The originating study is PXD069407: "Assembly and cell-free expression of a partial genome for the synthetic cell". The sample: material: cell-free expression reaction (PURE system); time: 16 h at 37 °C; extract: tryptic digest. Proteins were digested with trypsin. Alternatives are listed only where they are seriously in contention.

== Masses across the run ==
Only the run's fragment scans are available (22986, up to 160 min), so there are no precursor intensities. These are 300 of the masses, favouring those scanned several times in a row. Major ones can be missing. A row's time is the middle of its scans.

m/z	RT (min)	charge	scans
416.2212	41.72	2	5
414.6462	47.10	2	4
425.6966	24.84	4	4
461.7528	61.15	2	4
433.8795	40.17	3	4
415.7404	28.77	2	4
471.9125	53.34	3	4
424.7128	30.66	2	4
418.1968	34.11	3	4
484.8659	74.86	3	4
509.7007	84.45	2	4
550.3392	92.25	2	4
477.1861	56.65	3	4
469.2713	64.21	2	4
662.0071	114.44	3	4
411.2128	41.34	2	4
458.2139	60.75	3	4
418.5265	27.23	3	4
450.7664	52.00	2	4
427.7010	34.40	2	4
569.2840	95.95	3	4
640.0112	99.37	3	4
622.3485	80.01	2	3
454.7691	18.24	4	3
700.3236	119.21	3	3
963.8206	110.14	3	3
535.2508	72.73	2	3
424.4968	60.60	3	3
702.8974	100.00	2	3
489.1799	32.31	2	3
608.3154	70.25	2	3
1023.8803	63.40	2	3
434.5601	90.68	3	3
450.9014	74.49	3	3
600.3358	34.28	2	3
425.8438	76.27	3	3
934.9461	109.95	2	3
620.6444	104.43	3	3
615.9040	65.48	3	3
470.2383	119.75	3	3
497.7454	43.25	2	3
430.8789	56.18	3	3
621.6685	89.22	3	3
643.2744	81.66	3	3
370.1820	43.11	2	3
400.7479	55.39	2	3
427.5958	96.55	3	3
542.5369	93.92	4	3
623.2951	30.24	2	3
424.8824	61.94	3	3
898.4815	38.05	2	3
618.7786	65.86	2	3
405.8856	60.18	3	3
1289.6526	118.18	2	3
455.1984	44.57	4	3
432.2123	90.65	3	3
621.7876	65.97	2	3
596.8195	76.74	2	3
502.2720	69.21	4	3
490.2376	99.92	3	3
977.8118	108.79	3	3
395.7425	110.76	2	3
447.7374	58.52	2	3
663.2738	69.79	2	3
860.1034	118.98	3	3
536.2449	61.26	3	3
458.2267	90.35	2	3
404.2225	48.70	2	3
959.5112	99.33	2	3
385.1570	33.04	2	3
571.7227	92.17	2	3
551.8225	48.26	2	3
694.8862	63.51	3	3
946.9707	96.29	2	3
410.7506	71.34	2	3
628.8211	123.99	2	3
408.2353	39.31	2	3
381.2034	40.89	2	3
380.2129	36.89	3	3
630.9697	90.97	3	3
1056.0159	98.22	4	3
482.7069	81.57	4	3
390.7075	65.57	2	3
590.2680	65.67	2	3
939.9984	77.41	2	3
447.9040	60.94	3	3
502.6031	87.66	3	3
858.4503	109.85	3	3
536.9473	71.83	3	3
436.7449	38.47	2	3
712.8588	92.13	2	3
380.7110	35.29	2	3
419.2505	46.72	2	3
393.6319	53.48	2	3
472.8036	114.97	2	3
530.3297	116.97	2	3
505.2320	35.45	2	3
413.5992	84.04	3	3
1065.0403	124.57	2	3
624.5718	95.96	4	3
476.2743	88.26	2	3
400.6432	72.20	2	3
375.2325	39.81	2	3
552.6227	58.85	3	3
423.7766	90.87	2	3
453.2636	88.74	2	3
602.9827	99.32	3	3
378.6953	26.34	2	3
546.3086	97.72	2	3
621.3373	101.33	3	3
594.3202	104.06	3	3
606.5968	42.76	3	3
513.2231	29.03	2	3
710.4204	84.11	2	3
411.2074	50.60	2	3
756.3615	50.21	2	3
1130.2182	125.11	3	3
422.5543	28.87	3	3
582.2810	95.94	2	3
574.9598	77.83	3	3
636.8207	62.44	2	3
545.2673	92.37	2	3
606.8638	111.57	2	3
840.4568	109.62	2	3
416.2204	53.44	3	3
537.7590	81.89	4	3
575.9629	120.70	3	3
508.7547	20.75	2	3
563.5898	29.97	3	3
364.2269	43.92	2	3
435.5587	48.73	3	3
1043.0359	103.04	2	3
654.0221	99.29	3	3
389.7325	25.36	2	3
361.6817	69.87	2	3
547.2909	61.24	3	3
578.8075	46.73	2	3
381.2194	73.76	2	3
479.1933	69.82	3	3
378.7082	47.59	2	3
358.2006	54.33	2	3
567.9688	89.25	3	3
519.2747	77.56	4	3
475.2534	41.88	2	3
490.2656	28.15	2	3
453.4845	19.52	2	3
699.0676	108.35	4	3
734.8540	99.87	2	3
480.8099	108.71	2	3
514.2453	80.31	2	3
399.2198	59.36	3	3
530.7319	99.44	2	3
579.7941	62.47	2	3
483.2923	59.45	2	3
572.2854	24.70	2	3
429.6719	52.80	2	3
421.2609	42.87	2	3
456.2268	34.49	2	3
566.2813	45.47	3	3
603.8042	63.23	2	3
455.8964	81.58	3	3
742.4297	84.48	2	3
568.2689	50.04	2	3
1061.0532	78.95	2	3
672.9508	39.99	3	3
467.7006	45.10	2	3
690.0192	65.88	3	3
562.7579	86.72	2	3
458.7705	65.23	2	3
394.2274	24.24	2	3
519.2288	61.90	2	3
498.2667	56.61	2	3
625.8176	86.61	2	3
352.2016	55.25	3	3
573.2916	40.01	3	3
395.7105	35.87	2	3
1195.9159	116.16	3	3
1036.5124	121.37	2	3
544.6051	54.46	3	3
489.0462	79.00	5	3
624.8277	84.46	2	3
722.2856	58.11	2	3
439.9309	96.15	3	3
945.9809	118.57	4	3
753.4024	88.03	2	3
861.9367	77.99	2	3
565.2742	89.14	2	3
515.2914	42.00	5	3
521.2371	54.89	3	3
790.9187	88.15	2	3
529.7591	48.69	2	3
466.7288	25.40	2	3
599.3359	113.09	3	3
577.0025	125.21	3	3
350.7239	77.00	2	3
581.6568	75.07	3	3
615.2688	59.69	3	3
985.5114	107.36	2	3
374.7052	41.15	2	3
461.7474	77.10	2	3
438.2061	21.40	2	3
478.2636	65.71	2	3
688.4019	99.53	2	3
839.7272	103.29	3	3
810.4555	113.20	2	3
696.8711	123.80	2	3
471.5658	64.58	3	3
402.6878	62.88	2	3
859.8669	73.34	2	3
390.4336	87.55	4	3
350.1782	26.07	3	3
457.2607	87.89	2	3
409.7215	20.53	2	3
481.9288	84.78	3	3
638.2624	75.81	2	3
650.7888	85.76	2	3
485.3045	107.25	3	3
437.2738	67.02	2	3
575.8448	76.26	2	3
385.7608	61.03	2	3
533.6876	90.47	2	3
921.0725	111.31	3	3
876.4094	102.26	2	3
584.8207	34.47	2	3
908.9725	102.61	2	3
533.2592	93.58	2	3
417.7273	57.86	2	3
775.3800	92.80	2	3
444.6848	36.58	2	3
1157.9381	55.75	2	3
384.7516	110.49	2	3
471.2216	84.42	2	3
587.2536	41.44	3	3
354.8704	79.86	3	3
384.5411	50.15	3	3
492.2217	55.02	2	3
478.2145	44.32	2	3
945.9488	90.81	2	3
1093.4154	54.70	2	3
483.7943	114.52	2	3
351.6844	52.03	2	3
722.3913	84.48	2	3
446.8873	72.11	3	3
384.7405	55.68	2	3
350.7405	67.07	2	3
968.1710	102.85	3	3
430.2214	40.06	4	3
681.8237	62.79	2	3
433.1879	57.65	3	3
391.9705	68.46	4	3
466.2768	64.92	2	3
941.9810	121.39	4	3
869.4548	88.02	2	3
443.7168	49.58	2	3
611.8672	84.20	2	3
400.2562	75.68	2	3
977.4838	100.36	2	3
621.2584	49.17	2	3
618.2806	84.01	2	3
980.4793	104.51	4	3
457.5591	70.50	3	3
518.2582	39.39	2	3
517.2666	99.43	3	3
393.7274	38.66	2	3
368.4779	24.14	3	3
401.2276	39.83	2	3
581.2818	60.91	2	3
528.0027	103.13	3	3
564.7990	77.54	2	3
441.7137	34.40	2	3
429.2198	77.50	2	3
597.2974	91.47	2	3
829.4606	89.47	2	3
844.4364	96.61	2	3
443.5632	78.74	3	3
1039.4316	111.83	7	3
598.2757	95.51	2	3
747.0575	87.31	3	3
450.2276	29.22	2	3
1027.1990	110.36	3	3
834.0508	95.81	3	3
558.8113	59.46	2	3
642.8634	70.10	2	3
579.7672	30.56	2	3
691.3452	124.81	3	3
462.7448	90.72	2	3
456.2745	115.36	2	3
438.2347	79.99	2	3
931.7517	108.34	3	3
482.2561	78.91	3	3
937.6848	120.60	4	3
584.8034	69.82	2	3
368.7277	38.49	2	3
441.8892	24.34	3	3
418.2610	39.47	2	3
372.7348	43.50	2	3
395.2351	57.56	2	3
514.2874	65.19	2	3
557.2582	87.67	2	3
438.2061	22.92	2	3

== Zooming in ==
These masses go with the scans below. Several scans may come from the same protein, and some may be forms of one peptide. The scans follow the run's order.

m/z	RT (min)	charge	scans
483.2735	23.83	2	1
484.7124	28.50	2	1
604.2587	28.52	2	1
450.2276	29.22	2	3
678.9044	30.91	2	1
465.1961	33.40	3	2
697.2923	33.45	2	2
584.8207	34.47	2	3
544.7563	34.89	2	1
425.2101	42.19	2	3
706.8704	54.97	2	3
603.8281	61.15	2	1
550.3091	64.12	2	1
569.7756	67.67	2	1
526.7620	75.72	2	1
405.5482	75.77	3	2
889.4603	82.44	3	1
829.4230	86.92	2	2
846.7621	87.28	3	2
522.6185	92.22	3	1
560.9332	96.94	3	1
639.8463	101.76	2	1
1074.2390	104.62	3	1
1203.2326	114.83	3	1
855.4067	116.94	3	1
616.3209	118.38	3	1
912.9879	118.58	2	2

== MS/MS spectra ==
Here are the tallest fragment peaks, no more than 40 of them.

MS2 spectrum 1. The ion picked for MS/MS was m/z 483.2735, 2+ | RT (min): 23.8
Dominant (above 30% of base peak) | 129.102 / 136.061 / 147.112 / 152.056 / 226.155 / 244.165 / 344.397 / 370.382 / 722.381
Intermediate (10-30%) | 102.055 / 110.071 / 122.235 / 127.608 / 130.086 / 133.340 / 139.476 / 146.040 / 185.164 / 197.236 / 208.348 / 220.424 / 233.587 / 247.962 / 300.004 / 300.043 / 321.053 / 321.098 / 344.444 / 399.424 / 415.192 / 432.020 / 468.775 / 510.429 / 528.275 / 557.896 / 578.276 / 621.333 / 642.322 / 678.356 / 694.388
Top candidate: RVYTTTPK
Confidence: leaning, 70%
Protein: Small ribosomal subunit protein uS12 (rpsL, P0A7S5, Escherichia coli), if the peptide is right
Interpreted peaks: 129.102 y1-H2O, 130.086 y1-NH3, 147.112 y1, 226.155 y2-H2O, 244.165 y2, 621.333 b5, 694.388 a6, 722.381 b6

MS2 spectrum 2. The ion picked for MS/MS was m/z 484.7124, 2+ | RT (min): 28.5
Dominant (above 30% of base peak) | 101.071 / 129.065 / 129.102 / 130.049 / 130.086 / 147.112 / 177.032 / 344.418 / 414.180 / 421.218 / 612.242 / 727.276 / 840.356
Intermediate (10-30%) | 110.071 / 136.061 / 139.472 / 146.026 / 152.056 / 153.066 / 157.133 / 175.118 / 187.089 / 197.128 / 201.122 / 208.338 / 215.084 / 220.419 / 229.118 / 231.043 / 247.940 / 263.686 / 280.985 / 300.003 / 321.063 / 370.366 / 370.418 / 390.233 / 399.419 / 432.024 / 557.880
Top candidate: GALDC(+119.00)SGVK
Confidence: fairly confident, 90%
Protein: Small ribosomal subunit protein uS12 (rpsL, P0A7S5, Escherichia coli)
Interpreted peaks: 101.071 a2, 129.065 b2, 129.102 y1-H2O, 130.086 y1-NH3, 147.112 y1, 390.233 y4, 612.242 y5, 727.276 y6, 840.356 y7

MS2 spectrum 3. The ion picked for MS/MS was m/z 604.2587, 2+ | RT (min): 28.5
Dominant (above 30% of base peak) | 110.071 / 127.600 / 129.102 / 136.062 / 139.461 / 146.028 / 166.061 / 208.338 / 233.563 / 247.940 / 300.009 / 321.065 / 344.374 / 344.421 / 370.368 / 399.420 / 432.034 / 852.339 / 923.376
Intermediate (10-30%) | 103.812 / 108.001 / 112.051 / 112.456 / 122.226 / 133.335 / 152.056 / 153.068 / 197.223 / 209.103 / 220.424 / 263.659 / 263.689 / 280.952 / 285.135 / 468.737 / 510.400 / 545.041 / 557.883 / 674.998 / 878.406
Top candidate: FHAGANVGC(+119.00)GR
Confidence: doubtful, 35%
Protein: Large ribosomal subunit protein bL27 (rpmA, P0A7M0, Escherichia coli), if the peptide is right
Interpreted peaks: 110.071 H immonium, 285.135 b2, 852.339 y8, 923.376 y9

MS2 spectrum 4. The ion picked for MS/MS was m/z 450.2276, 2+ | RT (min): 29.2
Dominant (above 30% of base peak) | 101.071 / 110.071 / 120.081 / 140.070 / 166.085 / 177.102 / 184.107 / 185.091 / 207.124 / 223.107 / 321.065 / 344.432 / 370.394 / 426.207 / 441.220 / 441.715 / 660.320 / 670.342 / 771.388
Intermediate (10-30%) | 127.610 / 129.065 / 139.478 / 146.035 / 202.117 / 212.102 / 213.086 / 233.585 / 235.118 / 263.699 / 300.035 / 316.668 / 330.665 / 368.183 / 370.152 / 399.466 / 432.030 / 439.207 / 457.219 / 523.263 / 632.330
Top candidate: QTGRPHGF
Confidence: confident, 99%
Protein: Small ribosomal subunit protein uS14 (rpsN, P0AG61, Escherichia coli)
Interpreted peaks: 101.071 a1, 110.071 H immonium, 120.081 F immonium, 166.085 y1, 202.117 a2, 207.124 internal PH-CO, 212.102 b2-H2O, 213.086 b2-NH3, 223.107 y2, 235.118 internal PH, 330.665 b6-NH3^2, 426.207 b4-NH3, 439.207 y4-H2O, 441.220 precursor-H2O^2, 441.715 precursor-NH3^2, 457.219 y4, 523.263 b5-NH3, 660.320 b6-NH3, 670.342 y6, 771.388 y7

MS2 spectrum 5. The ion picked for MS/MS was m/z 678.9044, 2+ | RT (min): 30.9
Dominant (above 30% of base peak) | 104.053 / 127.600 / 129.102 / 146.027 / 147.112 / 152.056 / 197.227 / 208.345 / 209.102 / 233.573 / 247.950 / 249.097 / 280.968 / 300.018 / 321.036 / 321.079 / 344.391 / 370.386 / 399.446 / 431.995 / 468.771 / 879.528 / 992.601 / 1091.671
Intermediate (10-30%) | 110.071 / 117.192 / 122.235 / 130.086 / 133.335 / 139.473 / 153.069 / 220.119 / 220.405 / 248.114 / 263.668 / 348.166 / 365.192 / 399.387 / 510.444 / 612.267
Top candidate: QHVIYKEAKIK
Confidence: fairly confident, 90%
Protein: Large ribosomal subunit protein bL33 (rpmG, P0A7P1, Escherichia coli)
Interpreted peaks: 110.071 H immonium, 129.102 y1-H2O, 130.086 y1-NH3, 147.112 y1, 248.114 b2-H2O, 249.097 b2-NH3, 348.166 b3-NH3, 365.192 b3, 879.528 y7, 992.601 y8, 1091.671 y9

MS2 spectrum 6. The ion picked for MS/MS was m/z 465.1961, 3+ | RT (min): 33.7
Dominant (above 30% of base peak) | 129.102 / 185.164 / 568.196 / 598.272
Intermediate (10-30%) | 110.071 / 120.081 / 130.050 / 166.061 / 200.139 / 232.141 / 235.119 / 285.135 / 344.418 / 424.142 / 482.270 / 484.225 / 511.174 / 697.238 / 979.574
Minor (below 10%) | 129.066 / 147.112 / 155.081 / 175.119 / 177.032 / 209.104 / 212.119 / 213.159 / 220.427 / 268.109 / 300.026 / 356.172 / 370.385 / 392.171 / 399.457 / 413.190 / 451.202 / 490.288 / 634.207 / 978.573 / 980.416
Top candidate: FHAGANVGC(+305.07)GR
Confidence: fairly confident, 85%
Protein: Large ribosomal subunit protein bL27 (rpmA, P0A7M0, Escherichia coli)
Interpreted peaks: 110.071 H immonium, 120.081 F immonium, 175.119 y1, 232.141 y2, 285.135 b2, 356.172 b3, 413.190 b4, 484.225 b5, 598.272 b6, 697.238 y4

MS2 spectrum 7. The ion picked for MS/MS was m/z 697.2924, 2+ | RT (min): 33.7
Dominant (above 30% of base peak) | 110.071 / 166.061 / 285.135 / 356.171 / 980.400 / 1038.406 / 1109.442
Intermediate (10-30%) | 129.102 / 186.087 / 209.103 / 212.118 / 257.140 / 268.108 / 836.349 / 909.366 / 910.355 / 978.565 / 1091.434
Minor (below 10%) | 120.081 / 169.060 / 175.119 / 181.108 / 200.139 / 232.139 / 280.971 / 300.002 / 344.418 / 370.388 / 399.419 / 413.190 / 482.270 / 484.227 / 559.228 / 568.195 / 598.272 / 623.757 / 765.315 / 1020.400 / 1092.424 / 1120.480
The same neutral mass as scan 6, at another charge and at about the same time. Recurring here: that scan's b2, b3, b4, b5, b6, y1 and y2.
Top candidate: FHAGANVGC(+305.07)GR
Confidence: fairly confident, 85%
Protein: Large ribosomal subunit protein bL27 (rpmA, P0A7M0, Escherichia coli)
Interpreted peaks: 110.071 H immonium, 120.081 F immonium, 175.119 y1, 181.108 internal HA-CO, 186.087 internal AN, 209.103 internal HA, 232.139 y2, 257.140 a2, 285.135 b2, 356.171 b3, 413.190 b4, 484.227 b5, 598.272 b6, 623.757 y10^2, 910.355 y6, 1038.406 y8, 1092.424 y9-NH3, 1109.442 y9

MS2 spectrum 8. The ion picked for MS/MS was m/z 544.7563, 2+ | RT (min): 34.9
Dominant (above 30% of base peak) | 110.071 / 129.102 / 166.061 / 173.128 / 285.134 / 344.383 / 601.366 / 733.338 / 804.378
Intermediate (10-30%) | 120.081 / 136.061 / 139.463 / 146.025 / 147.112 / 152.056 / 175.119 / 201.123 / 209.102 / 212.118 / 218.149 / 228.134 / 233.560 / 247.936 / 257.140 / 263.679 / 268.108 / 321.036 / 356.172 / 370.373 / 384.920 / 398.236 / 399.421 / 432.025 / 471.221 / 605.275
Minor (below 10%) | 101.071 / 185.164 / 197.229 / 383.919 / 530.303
Against scan 6, this peptide measures about 305.07 Da lighter. Shared peaks include scan 6's b2, b3 and y1.
Top candidate: FHAGANVGCGR
Confidence: confident, 99%
Protein: Large ribosomal subunit protein bL27 (rpmA, P0A7M0, Escherichia coli)
Interpreted peaks: 110.071 H immonium, 120.081 F immonium, 175.119 y1, 257.140 a2, 285.134 b2, 356.172 b3, 471.221 y10^2, 605.275 y6, 733.338 y8, 804.378 y9

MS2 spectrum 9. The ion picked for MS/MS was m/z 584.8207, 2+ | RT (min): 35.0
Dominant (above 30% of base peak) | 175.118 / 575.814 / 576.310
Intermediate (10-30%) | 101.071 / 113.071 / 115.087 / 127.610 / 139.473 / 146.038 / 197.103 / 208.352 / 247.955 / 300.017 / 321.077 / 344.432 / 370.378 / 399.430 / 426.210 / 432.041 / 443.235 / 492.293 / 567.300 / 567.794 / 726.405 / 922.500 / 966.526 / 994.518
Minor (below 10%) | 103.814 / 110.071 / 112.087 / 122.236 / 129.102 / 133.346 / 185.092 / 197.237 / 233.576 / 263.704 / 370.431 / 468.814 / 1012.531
Top candidate: QTGRPHGFLR
Confidence: fairly confident, 90%
Protein: Small ribosomal subunit protein uS14 (rpsN, P0AG61, Escherichia coli)
Interpreted peaks: 101.071 a1, 110.071 H immonium, 112.087 R-NH3 immonium, 175.118 y1, 426.210 b4-NH3, 443.235 b4, 492.293 y4, 575.814 precursor-H2O^2, 576.310 precursor-NH3^2, 726.405 y6, 922.500 y8-NH3, 966.526 a9, 994.518 b9

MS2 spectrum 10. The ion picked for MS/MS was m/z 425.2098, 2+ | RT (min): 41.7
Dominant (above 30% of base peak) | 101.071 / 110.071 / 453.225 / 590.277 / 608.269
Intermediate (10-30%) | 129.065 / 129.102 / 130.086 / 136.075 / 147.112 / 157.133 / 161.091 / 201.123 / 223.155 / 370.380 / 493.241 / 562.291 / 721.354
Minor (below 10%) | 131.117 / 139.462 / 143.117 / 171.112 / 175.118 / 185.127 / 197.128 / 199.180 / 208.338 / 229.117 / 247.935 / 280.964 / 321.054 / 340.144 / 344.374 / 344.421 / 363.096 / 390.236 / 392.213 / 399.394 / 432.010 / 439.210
Against scan 2, this peptide measures about 119.01 Da lighter. Recurring here: scan 2's b2, y1 and y4. Shifted by that mass: that scan's y5 to 493.241, y6 to 608.269, y7 to 721.354.
Top candidate: GALDCSGVK
Confidence: confident, 99%
Protein: Small ribosomal subunit protein uS12 (rpsL, P0A7S5, Escherichia coli)
Interpreted peaks: 101.071 a2, 129.065 b2, 129.102 y1-H2O, 130.086 y1-NH3, 147.112 y1, 363.096 internal DCSG, 390.236 y4, 493.241 y5, 608.269 y6, 721.354 y7

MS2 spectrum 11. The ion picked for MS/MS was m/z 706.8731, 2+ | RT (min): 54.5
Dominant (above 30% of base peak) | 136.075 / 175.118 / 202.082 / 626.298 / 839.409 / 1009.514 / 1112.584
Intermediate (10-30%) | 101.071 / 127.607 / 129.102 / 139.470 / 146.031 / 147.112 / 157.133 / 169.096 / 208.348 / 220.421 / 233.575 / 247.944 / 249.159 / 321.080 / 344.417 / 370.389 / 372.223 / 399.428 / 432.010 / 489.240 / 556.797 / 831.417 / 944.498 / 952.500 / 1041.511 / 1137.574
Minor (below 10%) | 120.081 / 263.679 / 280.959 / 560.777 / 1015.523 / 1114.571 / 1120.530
Top candidate: SNVPALEACPQKR
Confidence: confident, 99%
Protein: Small ribosomal subunit protein uS12 (rpsL, P0A7S5, Escherichia coli)
Interpreted peaks: 101.071 Q immonium, 175.118 y1, 202.082 b2, 556.797 y10^2, 831.417 y7, 944.498 y8, 1015.523 y9, 1112.584 y10

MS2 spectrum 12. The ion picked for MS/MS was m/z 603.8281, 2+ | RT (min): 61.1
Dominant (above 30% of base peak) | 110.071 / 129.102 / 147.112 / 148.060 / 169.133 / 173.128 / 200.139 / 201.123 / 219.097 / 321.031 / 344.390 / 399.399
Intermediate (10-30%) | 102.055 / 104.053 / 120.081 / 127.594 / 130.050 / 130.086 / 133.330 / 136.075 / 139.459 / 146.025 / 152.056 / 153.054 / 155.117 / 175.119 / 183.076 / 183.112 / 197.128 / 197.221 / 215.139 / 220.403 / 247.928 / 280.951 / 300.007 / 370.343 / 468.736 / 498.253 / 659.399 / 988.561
Top candidate: NRKFISIEAE
Confidence: fairly confident, 90%
Protein: Large ribosomal subunit protein bL27 (rpmA, P0A7M0, Escherichia coli)
Interpreted peaks: 102.055 E immonium, 120.081 F immonium, 130.050 y1-H2O, 148.060 y1, 219.097 y2, 659.399 b5, 988.561 b8

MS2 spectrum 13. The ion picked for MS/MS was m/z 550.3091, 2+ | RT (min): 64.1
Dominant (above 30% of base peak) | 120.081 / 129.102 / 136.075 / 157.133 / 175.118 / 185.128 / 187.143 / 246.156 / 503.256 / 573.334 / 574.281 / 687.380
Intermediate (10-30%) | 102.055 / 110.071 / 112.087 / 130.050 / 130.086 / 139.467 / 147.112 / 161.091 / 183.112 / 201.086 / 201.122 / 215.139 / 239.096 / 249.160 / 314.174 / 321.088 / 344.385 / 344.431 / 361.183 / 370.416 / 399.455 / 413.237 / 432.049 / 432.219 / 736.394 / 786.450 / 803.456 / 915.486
Top candidate: LAEVNVADLR
Confidence: tentative, 40%
Other possibilities: LEAVNVADLR (doubtful, 35%)
Interpreted peaks for the first candidate: 102.055 E immonium, 112.087 R-NH3 immonium, 157.133 a2, 175.118 y1, 185.128 b2, 314.174 b3, 413.237 b4, 573.334 y5, 687.380 y6, 786.450 y7, 915.486 y8

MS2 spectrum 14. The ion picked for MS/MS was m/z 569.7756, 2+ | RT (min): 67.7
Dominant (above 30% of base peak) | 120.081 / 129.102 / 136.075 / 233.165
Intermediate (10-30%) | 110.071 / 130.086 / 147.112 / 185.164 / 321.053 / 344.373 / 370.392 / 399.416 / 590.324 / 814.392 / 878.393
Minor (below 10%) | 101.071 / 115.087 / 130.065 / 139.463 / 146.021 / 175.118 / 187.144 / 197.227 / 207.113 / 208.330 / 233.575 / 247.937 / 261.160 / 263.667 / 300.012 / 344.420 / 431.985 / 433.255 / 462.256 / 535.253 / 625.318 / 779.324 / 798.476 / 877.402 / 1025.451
Top candidate: IFVDEGPSM(+15.99)K
Confidence: confident, 99%
Protein: Large ribosomal subunit protein uL22 (rplV, P61177, Escherichia coli)
Interpreted peaks: 120.081 F immonium, 129.102 y1-H2O, 130.086 y1-NH3, 147.112 y1, 233.165 a2, 261.160 b2, 535.253 y5, 779.324 y7, 814.392 y8-CH4SO, 878.393 y8, 1025.451 y9

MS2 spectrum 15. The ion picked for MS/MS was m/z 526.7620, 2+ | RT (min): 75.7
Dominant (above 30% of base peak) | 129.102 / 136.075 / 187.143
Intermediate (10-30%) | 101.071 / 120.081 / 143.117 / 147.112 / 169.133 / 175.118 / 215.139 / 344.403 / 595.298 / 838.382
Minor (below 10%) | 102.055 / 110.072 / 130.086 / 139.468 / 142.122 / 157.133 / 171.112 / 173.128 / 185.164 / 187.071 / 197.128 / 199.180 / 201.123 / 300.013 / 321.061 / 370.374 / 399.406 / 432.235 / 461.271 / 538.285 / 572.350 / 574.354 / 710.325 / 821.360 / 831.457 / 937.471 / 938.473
Top candidate: TLQDYWAR
Confidence: confident, 99%
Protein: Glycine--tRNA ligase alpha subunit (glyQ, P67026, Escherichia coli)
Interpreted peaks: 101.071 Q immonium, 136.075 Y immonium, 175.118 y1, 187.143 a2, 197.128 b2-H2O, 215.139 b2, 432.235 y3, 595.298 y4, 710.325 y5, 821.360 y6-NH3, 838.382 y6

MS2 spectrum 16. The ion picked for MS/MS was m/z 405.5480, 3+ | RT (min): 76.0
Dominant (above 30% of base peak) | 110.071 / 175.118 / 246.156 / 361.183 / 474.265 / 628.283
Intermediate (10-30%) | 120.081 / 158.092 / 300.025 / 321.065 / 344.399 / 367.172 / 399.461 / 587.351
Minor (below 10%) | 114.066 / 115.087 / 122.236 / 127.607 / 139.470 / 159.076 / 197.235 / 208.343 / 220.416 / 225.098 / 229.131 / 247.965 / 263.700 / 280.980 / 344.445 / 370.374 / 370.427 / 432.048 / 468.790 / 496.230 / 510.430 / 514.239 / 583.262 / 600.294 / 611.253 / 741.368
Top candidate: AAHSFNLLDAR
Confidence: confident, 99%
Protein: Glycine--tRNA ligase alpha subunit (glyQ, P67026, Escherichia coli)
Interpreted peaks: 110.071 H immonium, 115.087 a2, 120.081 F immonium, 158.092 y1-NH3, 175.118 y1, 225.098 internal HS, 229.131 y2-NH3, 246.156 y2, 361.183 y3, 367.172 b4, 474.265 y4, 496.230 b5-H2O, 514.239 b5, 587.351 y5, 611.253 b6-NH3, 628.283 b6, 741.368 b7

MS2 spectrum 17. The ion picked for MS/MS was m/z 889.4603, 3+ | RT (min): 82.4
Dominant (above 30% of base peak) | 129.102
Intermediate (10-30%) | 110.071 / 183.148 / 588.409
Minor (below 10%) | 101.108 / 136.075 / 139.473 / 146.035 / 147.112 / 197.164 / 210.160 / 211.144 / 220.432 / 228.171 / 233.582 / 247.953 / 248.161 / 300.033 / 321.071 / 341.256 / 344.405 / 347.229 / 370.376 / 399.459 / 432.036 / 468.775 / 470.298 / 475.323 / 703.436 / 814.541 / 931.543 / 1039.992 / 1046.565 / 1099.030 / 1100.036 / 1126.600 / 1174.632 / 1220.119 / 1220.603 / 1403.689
Top candidate: KVLESAIANAEHNDGADIDDLKVTK
Confidence: confident, 99%
Protein: Large ribosomal subunit protein uL22 (rplV, P61177, Escherichia coli)
Interpreted peaks: 101.108 a1, 110.071 H immonium, 129.102 y1-H2O, 147.112 y1, 210.160 b2-H2O, 211.144 b2-NH3, 228.171 b2, 248.161 y2, 341.256 b3, 347.229 y3, 470.298 b4, 475.323 y4, 588.409 y5, 703.436 y6, 931.543 y8, 1039.992 b20^2, 1046.565 y9, 1099.030 y21^2, 1126.600 b11, 1174.632 y11, 1220.119 y23^2, 1403.689 y13

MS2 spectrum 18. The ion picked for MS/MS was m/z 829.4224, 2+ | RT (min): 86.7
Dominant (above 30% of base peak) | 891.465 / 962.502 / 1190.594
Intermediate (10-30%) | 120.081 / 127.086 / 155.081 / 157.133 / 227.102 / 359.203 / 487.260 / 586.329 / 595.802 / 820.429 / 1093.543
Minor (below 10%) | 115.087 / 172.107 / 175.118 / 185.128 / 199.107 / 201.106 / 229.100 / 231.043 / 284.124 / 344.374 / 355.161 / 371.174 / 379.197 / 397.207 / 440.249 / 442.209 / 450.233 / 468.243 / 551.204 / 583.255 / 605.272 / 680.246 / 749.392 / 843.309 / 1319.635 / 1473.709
Top candidate: ALGPEPMAAAYVQPSR
Confidence: confident, 99%
Protein: Glycine--tRNA ligase alpha subunit (glyQ, P67026, Escherichia coli)
Interpreted peaks: 127.086 internal GP-CO, 155.081 internal GP, 157.133 a2, 175.118 y1, 185.128 b2, 199.107 internal PE-CO, 201.106 internal PM-CO, 227.102 internal PE, 229.100 internal PM, 284.124 internal GPE, 359.203 y3, 371.174 internal PMAA, 397.207 internal LGPE, 440.249 a5, 442.209 internal PMAAA, 450.233 b5-H2O, 468.243 b5, 487.260 y4, 586.329 y5, 595.802 y11^2, 605.272 internal PMAAAY, 749.392 y6, 820.429 y7, 891.465 y8, 962.502 y9, 1093.543 y10, 1190.594 y11, 1319.635 y12, 1473.709 y14

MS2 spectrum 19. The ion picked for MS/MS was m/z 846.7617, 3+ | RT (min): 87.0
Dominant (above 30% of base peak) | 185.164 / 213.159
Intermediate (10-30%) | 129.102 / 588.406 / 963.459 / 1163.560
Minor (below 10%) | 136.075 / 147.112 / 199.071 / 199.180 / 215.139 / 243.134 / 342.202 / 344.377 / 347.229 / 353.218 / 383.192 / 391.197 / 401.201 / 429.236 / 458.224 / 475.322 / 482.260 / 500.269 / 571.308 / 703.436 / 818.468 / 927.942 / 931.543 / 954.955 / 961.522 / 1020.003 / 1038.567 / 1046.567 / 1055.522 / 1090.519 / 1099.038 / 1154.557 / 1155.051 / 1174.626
Compared with scan 17, the neutral mass is about 128.10 Da lighter. Recurring here: that scan's y3, y4, y5, y6, y8, y9, y11 and y21^2. Shifted by that mass: that scan's b3 to 213.159 (b2 here), b4 to 342.202 (b3 here).
Top candidate: VLESAIANAEHNDGADIDDLKVTK
Confidence: confident, 99%
Protein: Large ribosomal subunit protein uL22 (rplV, P61177, Escherichia coli)
Interpreted peaks: 129.102 y1-H2O, 147.112 y1, 185.164 a2, 213.159 b2, 215.139 internal LE-CO, 243.134 internal LE, 342.202 b3, 347.229 y3, 401.201 internal LESA, 429.236 b4, 475.322 y4, 482.260 b5-H2O, 500.269 b5, 588.406 y5, 703.436 y6, 818.468 y7, 927.942 y17^2, 931.543 y8, 954.955 y18-NH3^2, 963.459 y18^2, 1020.003 y19^2, 1046.567 y9, 1055.522 y20^2, 1090.519 y21-NH3^2, 1099.038 y21^2, 1154.557 y22-H2O^2, 1155.051 y22-NH3^2, 1163.560 y22^2, 1174.626 y11

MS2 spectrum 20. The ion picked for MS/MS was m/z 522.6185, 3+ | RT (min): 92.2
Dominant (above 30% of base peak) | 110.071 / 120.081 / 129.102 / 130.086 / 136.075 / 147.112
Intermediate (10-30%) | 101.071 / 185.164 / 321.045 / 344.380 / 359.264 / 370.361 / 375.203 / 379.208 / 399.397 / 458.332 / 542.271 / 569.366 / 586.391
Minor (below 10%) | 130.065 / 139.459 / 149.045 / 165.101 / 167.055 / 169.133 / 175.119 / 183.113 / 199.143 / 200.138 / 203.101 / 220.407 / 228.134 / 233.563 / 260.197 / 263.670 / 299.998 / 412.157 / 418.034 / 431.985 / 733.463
Top candidate: LQHYYQFQVVIK
Confidence: confident, 99%
Protein: Glycine--tRNA ligase alpha subunit (glyQ, P67026, Escherichia coli)
Interpreted peaks: 101.071 Q immonium, 110.071 H immonium, 120.081 F immonium, 129.102 y1-H2O, 130.086 y1-NH3, 136.075 Y immonium, 147.112 y1, 199.143 internal VV, 200.138 internal QV-CO, 228.134 internal QV, 260.197 y2, 359.264 y3, 375.203 internal FQV, 379.208 b3, 458.332 y4, 542.271 b4, 569.366 y5-NH3, 586.391 y5, 733.463 y6

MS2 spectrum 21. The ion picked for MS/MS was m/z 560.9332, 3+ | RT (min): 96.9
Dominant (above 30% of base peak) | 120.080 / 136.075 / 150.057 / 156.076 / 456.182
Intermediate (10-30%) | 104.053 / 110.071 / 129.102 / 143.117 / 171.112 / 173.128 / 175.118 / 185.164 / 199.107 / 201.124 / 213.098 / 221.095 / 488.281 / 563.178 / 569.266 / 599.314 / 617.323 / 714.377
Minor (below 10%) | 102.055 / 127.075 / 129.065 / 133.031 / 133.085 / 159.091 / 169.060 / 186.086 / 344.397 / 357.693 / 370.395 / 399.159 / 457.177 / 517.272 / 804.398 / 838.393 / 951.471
Top candidate: LTNGFEVTSYIGGEGH
Confidence: fairly confident, 90%
Protein: Small ribosomal subunit protein uS12 (rpsL, P0A7S5, Escherichia coli)
Interpreted peaks: 102.055 E immonium, 110.071 H immonium, 120.080 F immonium, 136.075 Y immonium, 143.117 internal IG-CO, 156.076 y1, 171.112 internal IG, 173.128 internal VT-CO, 201.124 internal VT, 213.098 y2, 399.159 y4, 456.182 y5, 569.266 y6

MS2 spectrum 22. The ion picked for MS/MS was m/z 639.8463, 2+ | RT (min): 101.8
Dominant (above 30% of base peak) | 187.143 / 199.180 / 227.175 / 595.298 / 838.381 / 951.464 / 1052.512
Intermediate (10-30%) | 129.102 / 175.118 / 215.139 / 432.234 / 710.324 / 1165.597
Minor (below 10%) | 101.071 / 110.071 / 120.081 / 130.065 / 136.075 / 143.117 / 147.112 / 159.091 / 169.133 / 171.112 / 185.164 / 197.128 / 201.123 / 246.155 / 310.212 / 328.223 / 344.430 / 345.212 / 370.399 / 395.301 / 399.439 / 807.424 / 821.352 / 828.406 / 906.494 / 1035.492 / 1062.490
Against scan 15, this peptide measures about 226.17 Da heavier. The peaks in common include that scan's y1, y3, y4, y5 and y6.
Top candidate: ILTLQDYWAR
Confidence: confident, 99%
Protein: Glycine--tRNA ligase alpha subunit (glyQ, P67026, Escherichia coli)
Interpreted peaks: 101.071 Q immonium, 136.075 Y immonium, 159.091 W immonium, 175.118 y1, 187.143 internal LT-CO, 197.128 internal LT-H2O, 199.180 a2, 215.139 internal LT, 227.175 b2, 246.155 y2, 310.212 b3-H2O, 328.223 b3, 432.234 y3, 595.298 y4, 710.324 y5, 821.352 y6-NH3, 838.381 y6, 951.464 y7, 1035.492 y8-NH3, 1052.512 y8, 1165.597 y9

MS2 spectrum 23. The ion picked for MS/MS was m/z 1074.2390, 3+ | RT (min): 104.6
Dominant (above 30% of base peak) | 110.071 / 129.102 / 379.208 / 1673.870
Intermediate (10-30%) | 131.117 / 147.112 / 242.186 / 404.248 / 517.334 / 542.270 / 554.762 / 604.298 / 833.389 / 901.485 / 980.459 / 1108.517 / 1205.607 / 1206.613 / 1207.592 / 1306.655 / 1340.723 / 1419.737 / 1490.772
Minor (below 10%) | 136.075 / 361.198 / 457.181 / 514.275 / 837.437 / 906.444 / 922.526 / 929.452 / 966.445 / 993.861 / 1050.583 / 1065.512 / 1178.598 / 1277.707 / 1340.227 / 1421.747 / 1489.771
Compared with scan 20, the neutral mass is about 1654.86 Da heavier. Recurring here: scan 20's b3, b4 and y1.
Top candidate: LQHYYQFQVVIKPSPDNIQELYLGSLK
Confidence: confident, 99%
Protein: Glycine--tRNA ligase alpha subunit (glyQ, P67026, Escherichia coli)
Interpreted peaks: 110.071 H immonium, 129.102 y1-H2O, 136.075 Y immonium, 147.112 y1, 242.186 y2-H2O, 361.198 b3-H2O, 379.208 b3, 404.248 y4, 514.275 a4, 517.334 y5, 542.270 b4, 554.762 b8^2, 604.298 b9^2, 833.389 b6, 837.437 y15^2, 901.485 y16^2, 922.526 y8, 980.459 b7, 993.861 y25^3, 1050.583 y9, 1108.517 b8, 1205.607 b20-H2O^2, 1207.592 b9, 1277.707 y11, 1306.655 b10, 1340.227 y23^2, 1340.723 y23^2 isotope, 1419.737 b11, 1421.747 y24^2, 1489.771 y13, 1490.772 y13 isotope, 1673.870 y15

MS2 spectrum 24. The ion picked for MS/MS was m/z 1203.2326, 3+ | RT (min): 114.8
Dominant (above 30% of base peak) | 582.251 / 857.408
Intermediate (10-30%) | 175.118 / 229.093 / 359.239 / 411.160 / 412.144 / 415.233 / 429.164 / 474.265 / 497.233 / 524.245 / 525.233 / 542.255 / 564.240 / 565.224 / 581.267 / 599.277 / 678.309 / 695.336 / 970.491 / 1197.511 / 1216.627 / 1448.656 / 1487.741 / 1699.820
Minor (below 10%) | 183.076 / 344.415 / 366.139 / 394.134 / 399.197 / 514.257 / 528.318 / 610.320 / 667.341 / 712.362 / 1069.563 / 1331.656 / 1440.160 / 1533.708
Top candidate: no peptide assigned

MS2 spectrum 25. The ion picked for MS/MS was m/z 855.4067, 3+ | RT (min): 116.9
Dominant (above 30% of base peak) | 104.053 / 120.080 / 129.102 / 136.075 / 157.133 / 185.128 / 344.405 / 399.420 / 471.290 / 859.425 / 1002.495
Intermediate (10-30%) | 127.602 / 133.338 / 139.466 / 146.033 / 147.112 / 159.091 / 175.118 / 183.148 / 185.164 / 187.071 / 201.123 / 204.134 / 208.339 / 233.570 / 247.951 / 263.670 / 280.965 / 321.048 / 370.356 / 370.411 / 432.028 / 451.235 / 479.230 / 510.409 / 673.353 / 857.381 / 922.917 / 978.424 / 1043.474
Top candidate: LAMYIQGVDSVYDLVWSDGPLGK, carrying a calcium ion in place of two protons (+37.947 Da) at an undetermined site
Confidence: tentative, 40%
Protein: Glycine--tRNA ligase alpha subunit (glyQ, P67026, Escherichia coli), if the peptide is right
Interpreted peaks: 104.053 M immonium, 129.102 y1-H2O, 136.075 Y immonium, 147.112 y1, 157.133 a2, 159.091 W immonium, 185.128 b2, 204.134 y2, 451.235 a4, 471.290 y5, 479.230 b4, 673.353 y7, 859.425 y8, 922.917 y17^2, 978.424 y18-NH3^2

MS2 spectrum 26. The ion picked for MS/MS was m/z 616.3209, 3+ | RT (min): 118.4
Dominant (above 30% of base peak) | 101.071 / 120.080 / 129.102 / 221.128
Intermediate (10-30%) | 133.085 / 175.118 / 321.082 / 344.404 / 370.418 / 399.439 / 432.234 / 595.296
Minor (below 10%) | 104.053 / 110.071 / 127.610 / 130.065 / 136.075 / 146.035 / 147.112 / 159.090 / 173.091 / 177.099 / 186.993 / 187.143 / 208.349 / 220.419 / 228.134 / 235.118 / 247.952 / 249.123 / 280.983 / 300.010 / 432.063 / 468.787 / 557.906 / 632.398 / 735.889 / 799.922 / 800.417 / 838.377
Top candidate: TFQGLILTLQDYWAR with a sodium ion in place of a proton (+21.982 Da) (unlocalised)
Confidence: tentative, 40%
Protein: Glycine--tRNA ligase alpha subunit (glyQ, P67026, Escherichia coli), if the peptide is right
Interpreted peaks: 101.071 Q immonium, 120.080 F immonium, 136.075 Y immonium, 159.090 W immonium, 175.118 y1, 221.128 a2, 249.123 b2, 432.234 y3, 595.296 y4, 735.889 y12^2, 799.922 y13^2, 800.417 y13^2 isotope

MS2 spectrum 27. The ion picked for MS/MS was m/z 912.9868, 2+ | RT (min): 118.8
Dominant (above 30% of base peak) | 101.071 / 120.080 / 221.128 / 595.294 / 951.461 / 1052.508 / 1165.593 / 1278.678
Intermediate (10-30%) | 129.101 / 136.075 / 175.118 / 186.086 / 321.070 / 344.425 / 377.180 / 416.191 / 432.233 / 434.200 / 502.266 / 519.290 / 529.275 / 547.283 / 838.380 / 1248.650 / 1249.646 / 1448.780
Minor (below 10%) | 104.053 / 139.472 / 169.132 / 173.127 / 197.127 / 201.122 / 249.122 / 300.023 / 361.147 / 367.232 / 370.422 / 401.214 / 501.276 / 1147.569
Against scan 22, this peptide measures about 546.28 Da heavier. Recurring here: scan 22's y1, y3, y4, y6, y7, y8 and y9.
Top candidate: TFQGLILTLQDYWAR
Confidence: confident, 99%
Protein: Glycine--tRNA ligase alpha subunit (glyQ, P67026, Escherichia coli)
Interpreted peaks: 101.071 Q immonium, 120.080 F immonium, 136.075 Y immonium, 175.118 y1, 186.086 internal QG, 221.128 a2, 249.122 b2, 377.180 b3, 416.191 b4-H2O, 432.233 y3, 434.200 b4, 519.290 a5, 529.275 b5-H2O, 547.283 b5, 595.294 y4, 838.380 y6, 951.461 y7, 1052.508 y8, 1165.593 y9, 1278.678 y10, 1448.780 y12

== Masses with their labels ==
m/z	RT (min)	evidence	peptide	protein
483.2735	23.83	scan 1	RVYTTTPK (uncertain)	rpsL, if the peptide is right
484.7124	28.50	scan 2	GALDC(+119.00)SGVK	rpsL
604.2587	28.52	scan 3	FHAGANVGC(+119.00)GR (only a guess)	rpmA, if the peptide is right
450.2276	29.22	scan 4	QTGRPHGF	rpsN
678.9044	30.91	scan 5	QHVIYKEAKIK	rpmG
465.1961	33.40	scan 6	FHAGANVGC(+305.07)GR	rpmA
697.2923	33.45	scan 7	FHAGANVGC(+305.07)GR	rpmA
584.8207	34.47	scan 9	QTGRPHGFLR	rpsN
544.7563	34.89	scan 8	FHAGANVGCGR	rpmA
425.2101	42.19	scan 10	GALDCSGVK	rpsL
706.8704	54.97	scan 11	SNVPALEACPQKR	rpsL
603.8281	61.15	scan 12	NRKFISIEAE	rpmA
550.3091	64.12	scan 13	LAEVNVADLR (only a guess)	-
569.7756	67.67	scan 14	IFVDEGPSM(+15.99)K	rplV
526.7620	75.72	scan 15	TLQDYWAR	glyQ
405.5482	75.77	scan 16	AAHSFNLLDAR	glyQ
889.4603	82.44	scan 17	KVLESAIANAEHNDGADIDDLKVTK	rplV
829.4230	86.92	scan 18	ALGPEPMAAAYVQPSR	glyQ
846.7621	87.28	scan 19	VLESAIANAEHNDGADIDDLKVTK	rplV
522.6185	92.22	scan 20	LQHYYQFQVVIK	glyQ
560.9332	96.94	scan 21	LTNGFEVTSYIGGEGH	rpsL
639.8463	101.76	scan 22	ILTLQDYWAR	glyQ
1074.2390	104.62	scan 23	LQHYYQFQVVIKPSPDNIQELYLGSLK	glyQ
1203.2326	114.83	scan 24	not assigned	-
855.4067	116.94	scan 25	LAMYIQGVDSVYDLVWSDGPLGK with a calcium ion in place of two protons (+37.947 Da) (unlocalised) (only a guess)	glyQ, if the peptide is right
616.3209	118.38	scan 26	TFQGLILTLQDYWAR with a sodium ion in place of a proton (+21.982 Da); the site is not settled (only a guess)	glyQ, if the peptide is right
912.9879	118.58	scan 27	TFQGLILTLQDYWAR	glyQ

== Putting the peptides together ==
- Scans 2, 10, 11 and 21: 3 peptides of Small ribosomal subunit protein uS12 (rpsL, P0A7S5, Escherichia coli). These scans cover residues 19-31, 57-72 and 100-108 of its 124 residues. Scan 1 may belong here too.
- Scans 4 and 9: 2 peptides of Small ribosomal subunit protein uS14 (rpsN, P0AG61, Escherichia coli). These scans cover residues 66-75 of its 101 residues.
- Scans 6, 7, 8 and 12: 2 peptides of Large ribosomal subunit protein bL27 (rpmA, P0A7M0, Escherichia coli). These scans cover residues 45-55 and 76-85 of its 85 residues. Scan 3 may belong here too.
- Scans 14, 17 and 19: 3 peptides of Large ribosomal subunit protein uL22 (rplV, P61177, Escherichia coli). These scans cover residues 49-83 of its 110 residues.
- Scans 15, 16, 18, 20, 22, 23 and 27: 7 peptides of Glycine--tRNA ligase alpha subunit (glyQ, P67026, Escherichia coli). These scans cover residues 8-22, 48-63, 77-103 and 251-261 of its 303 residues. Scans 25 and 26 may belong here too.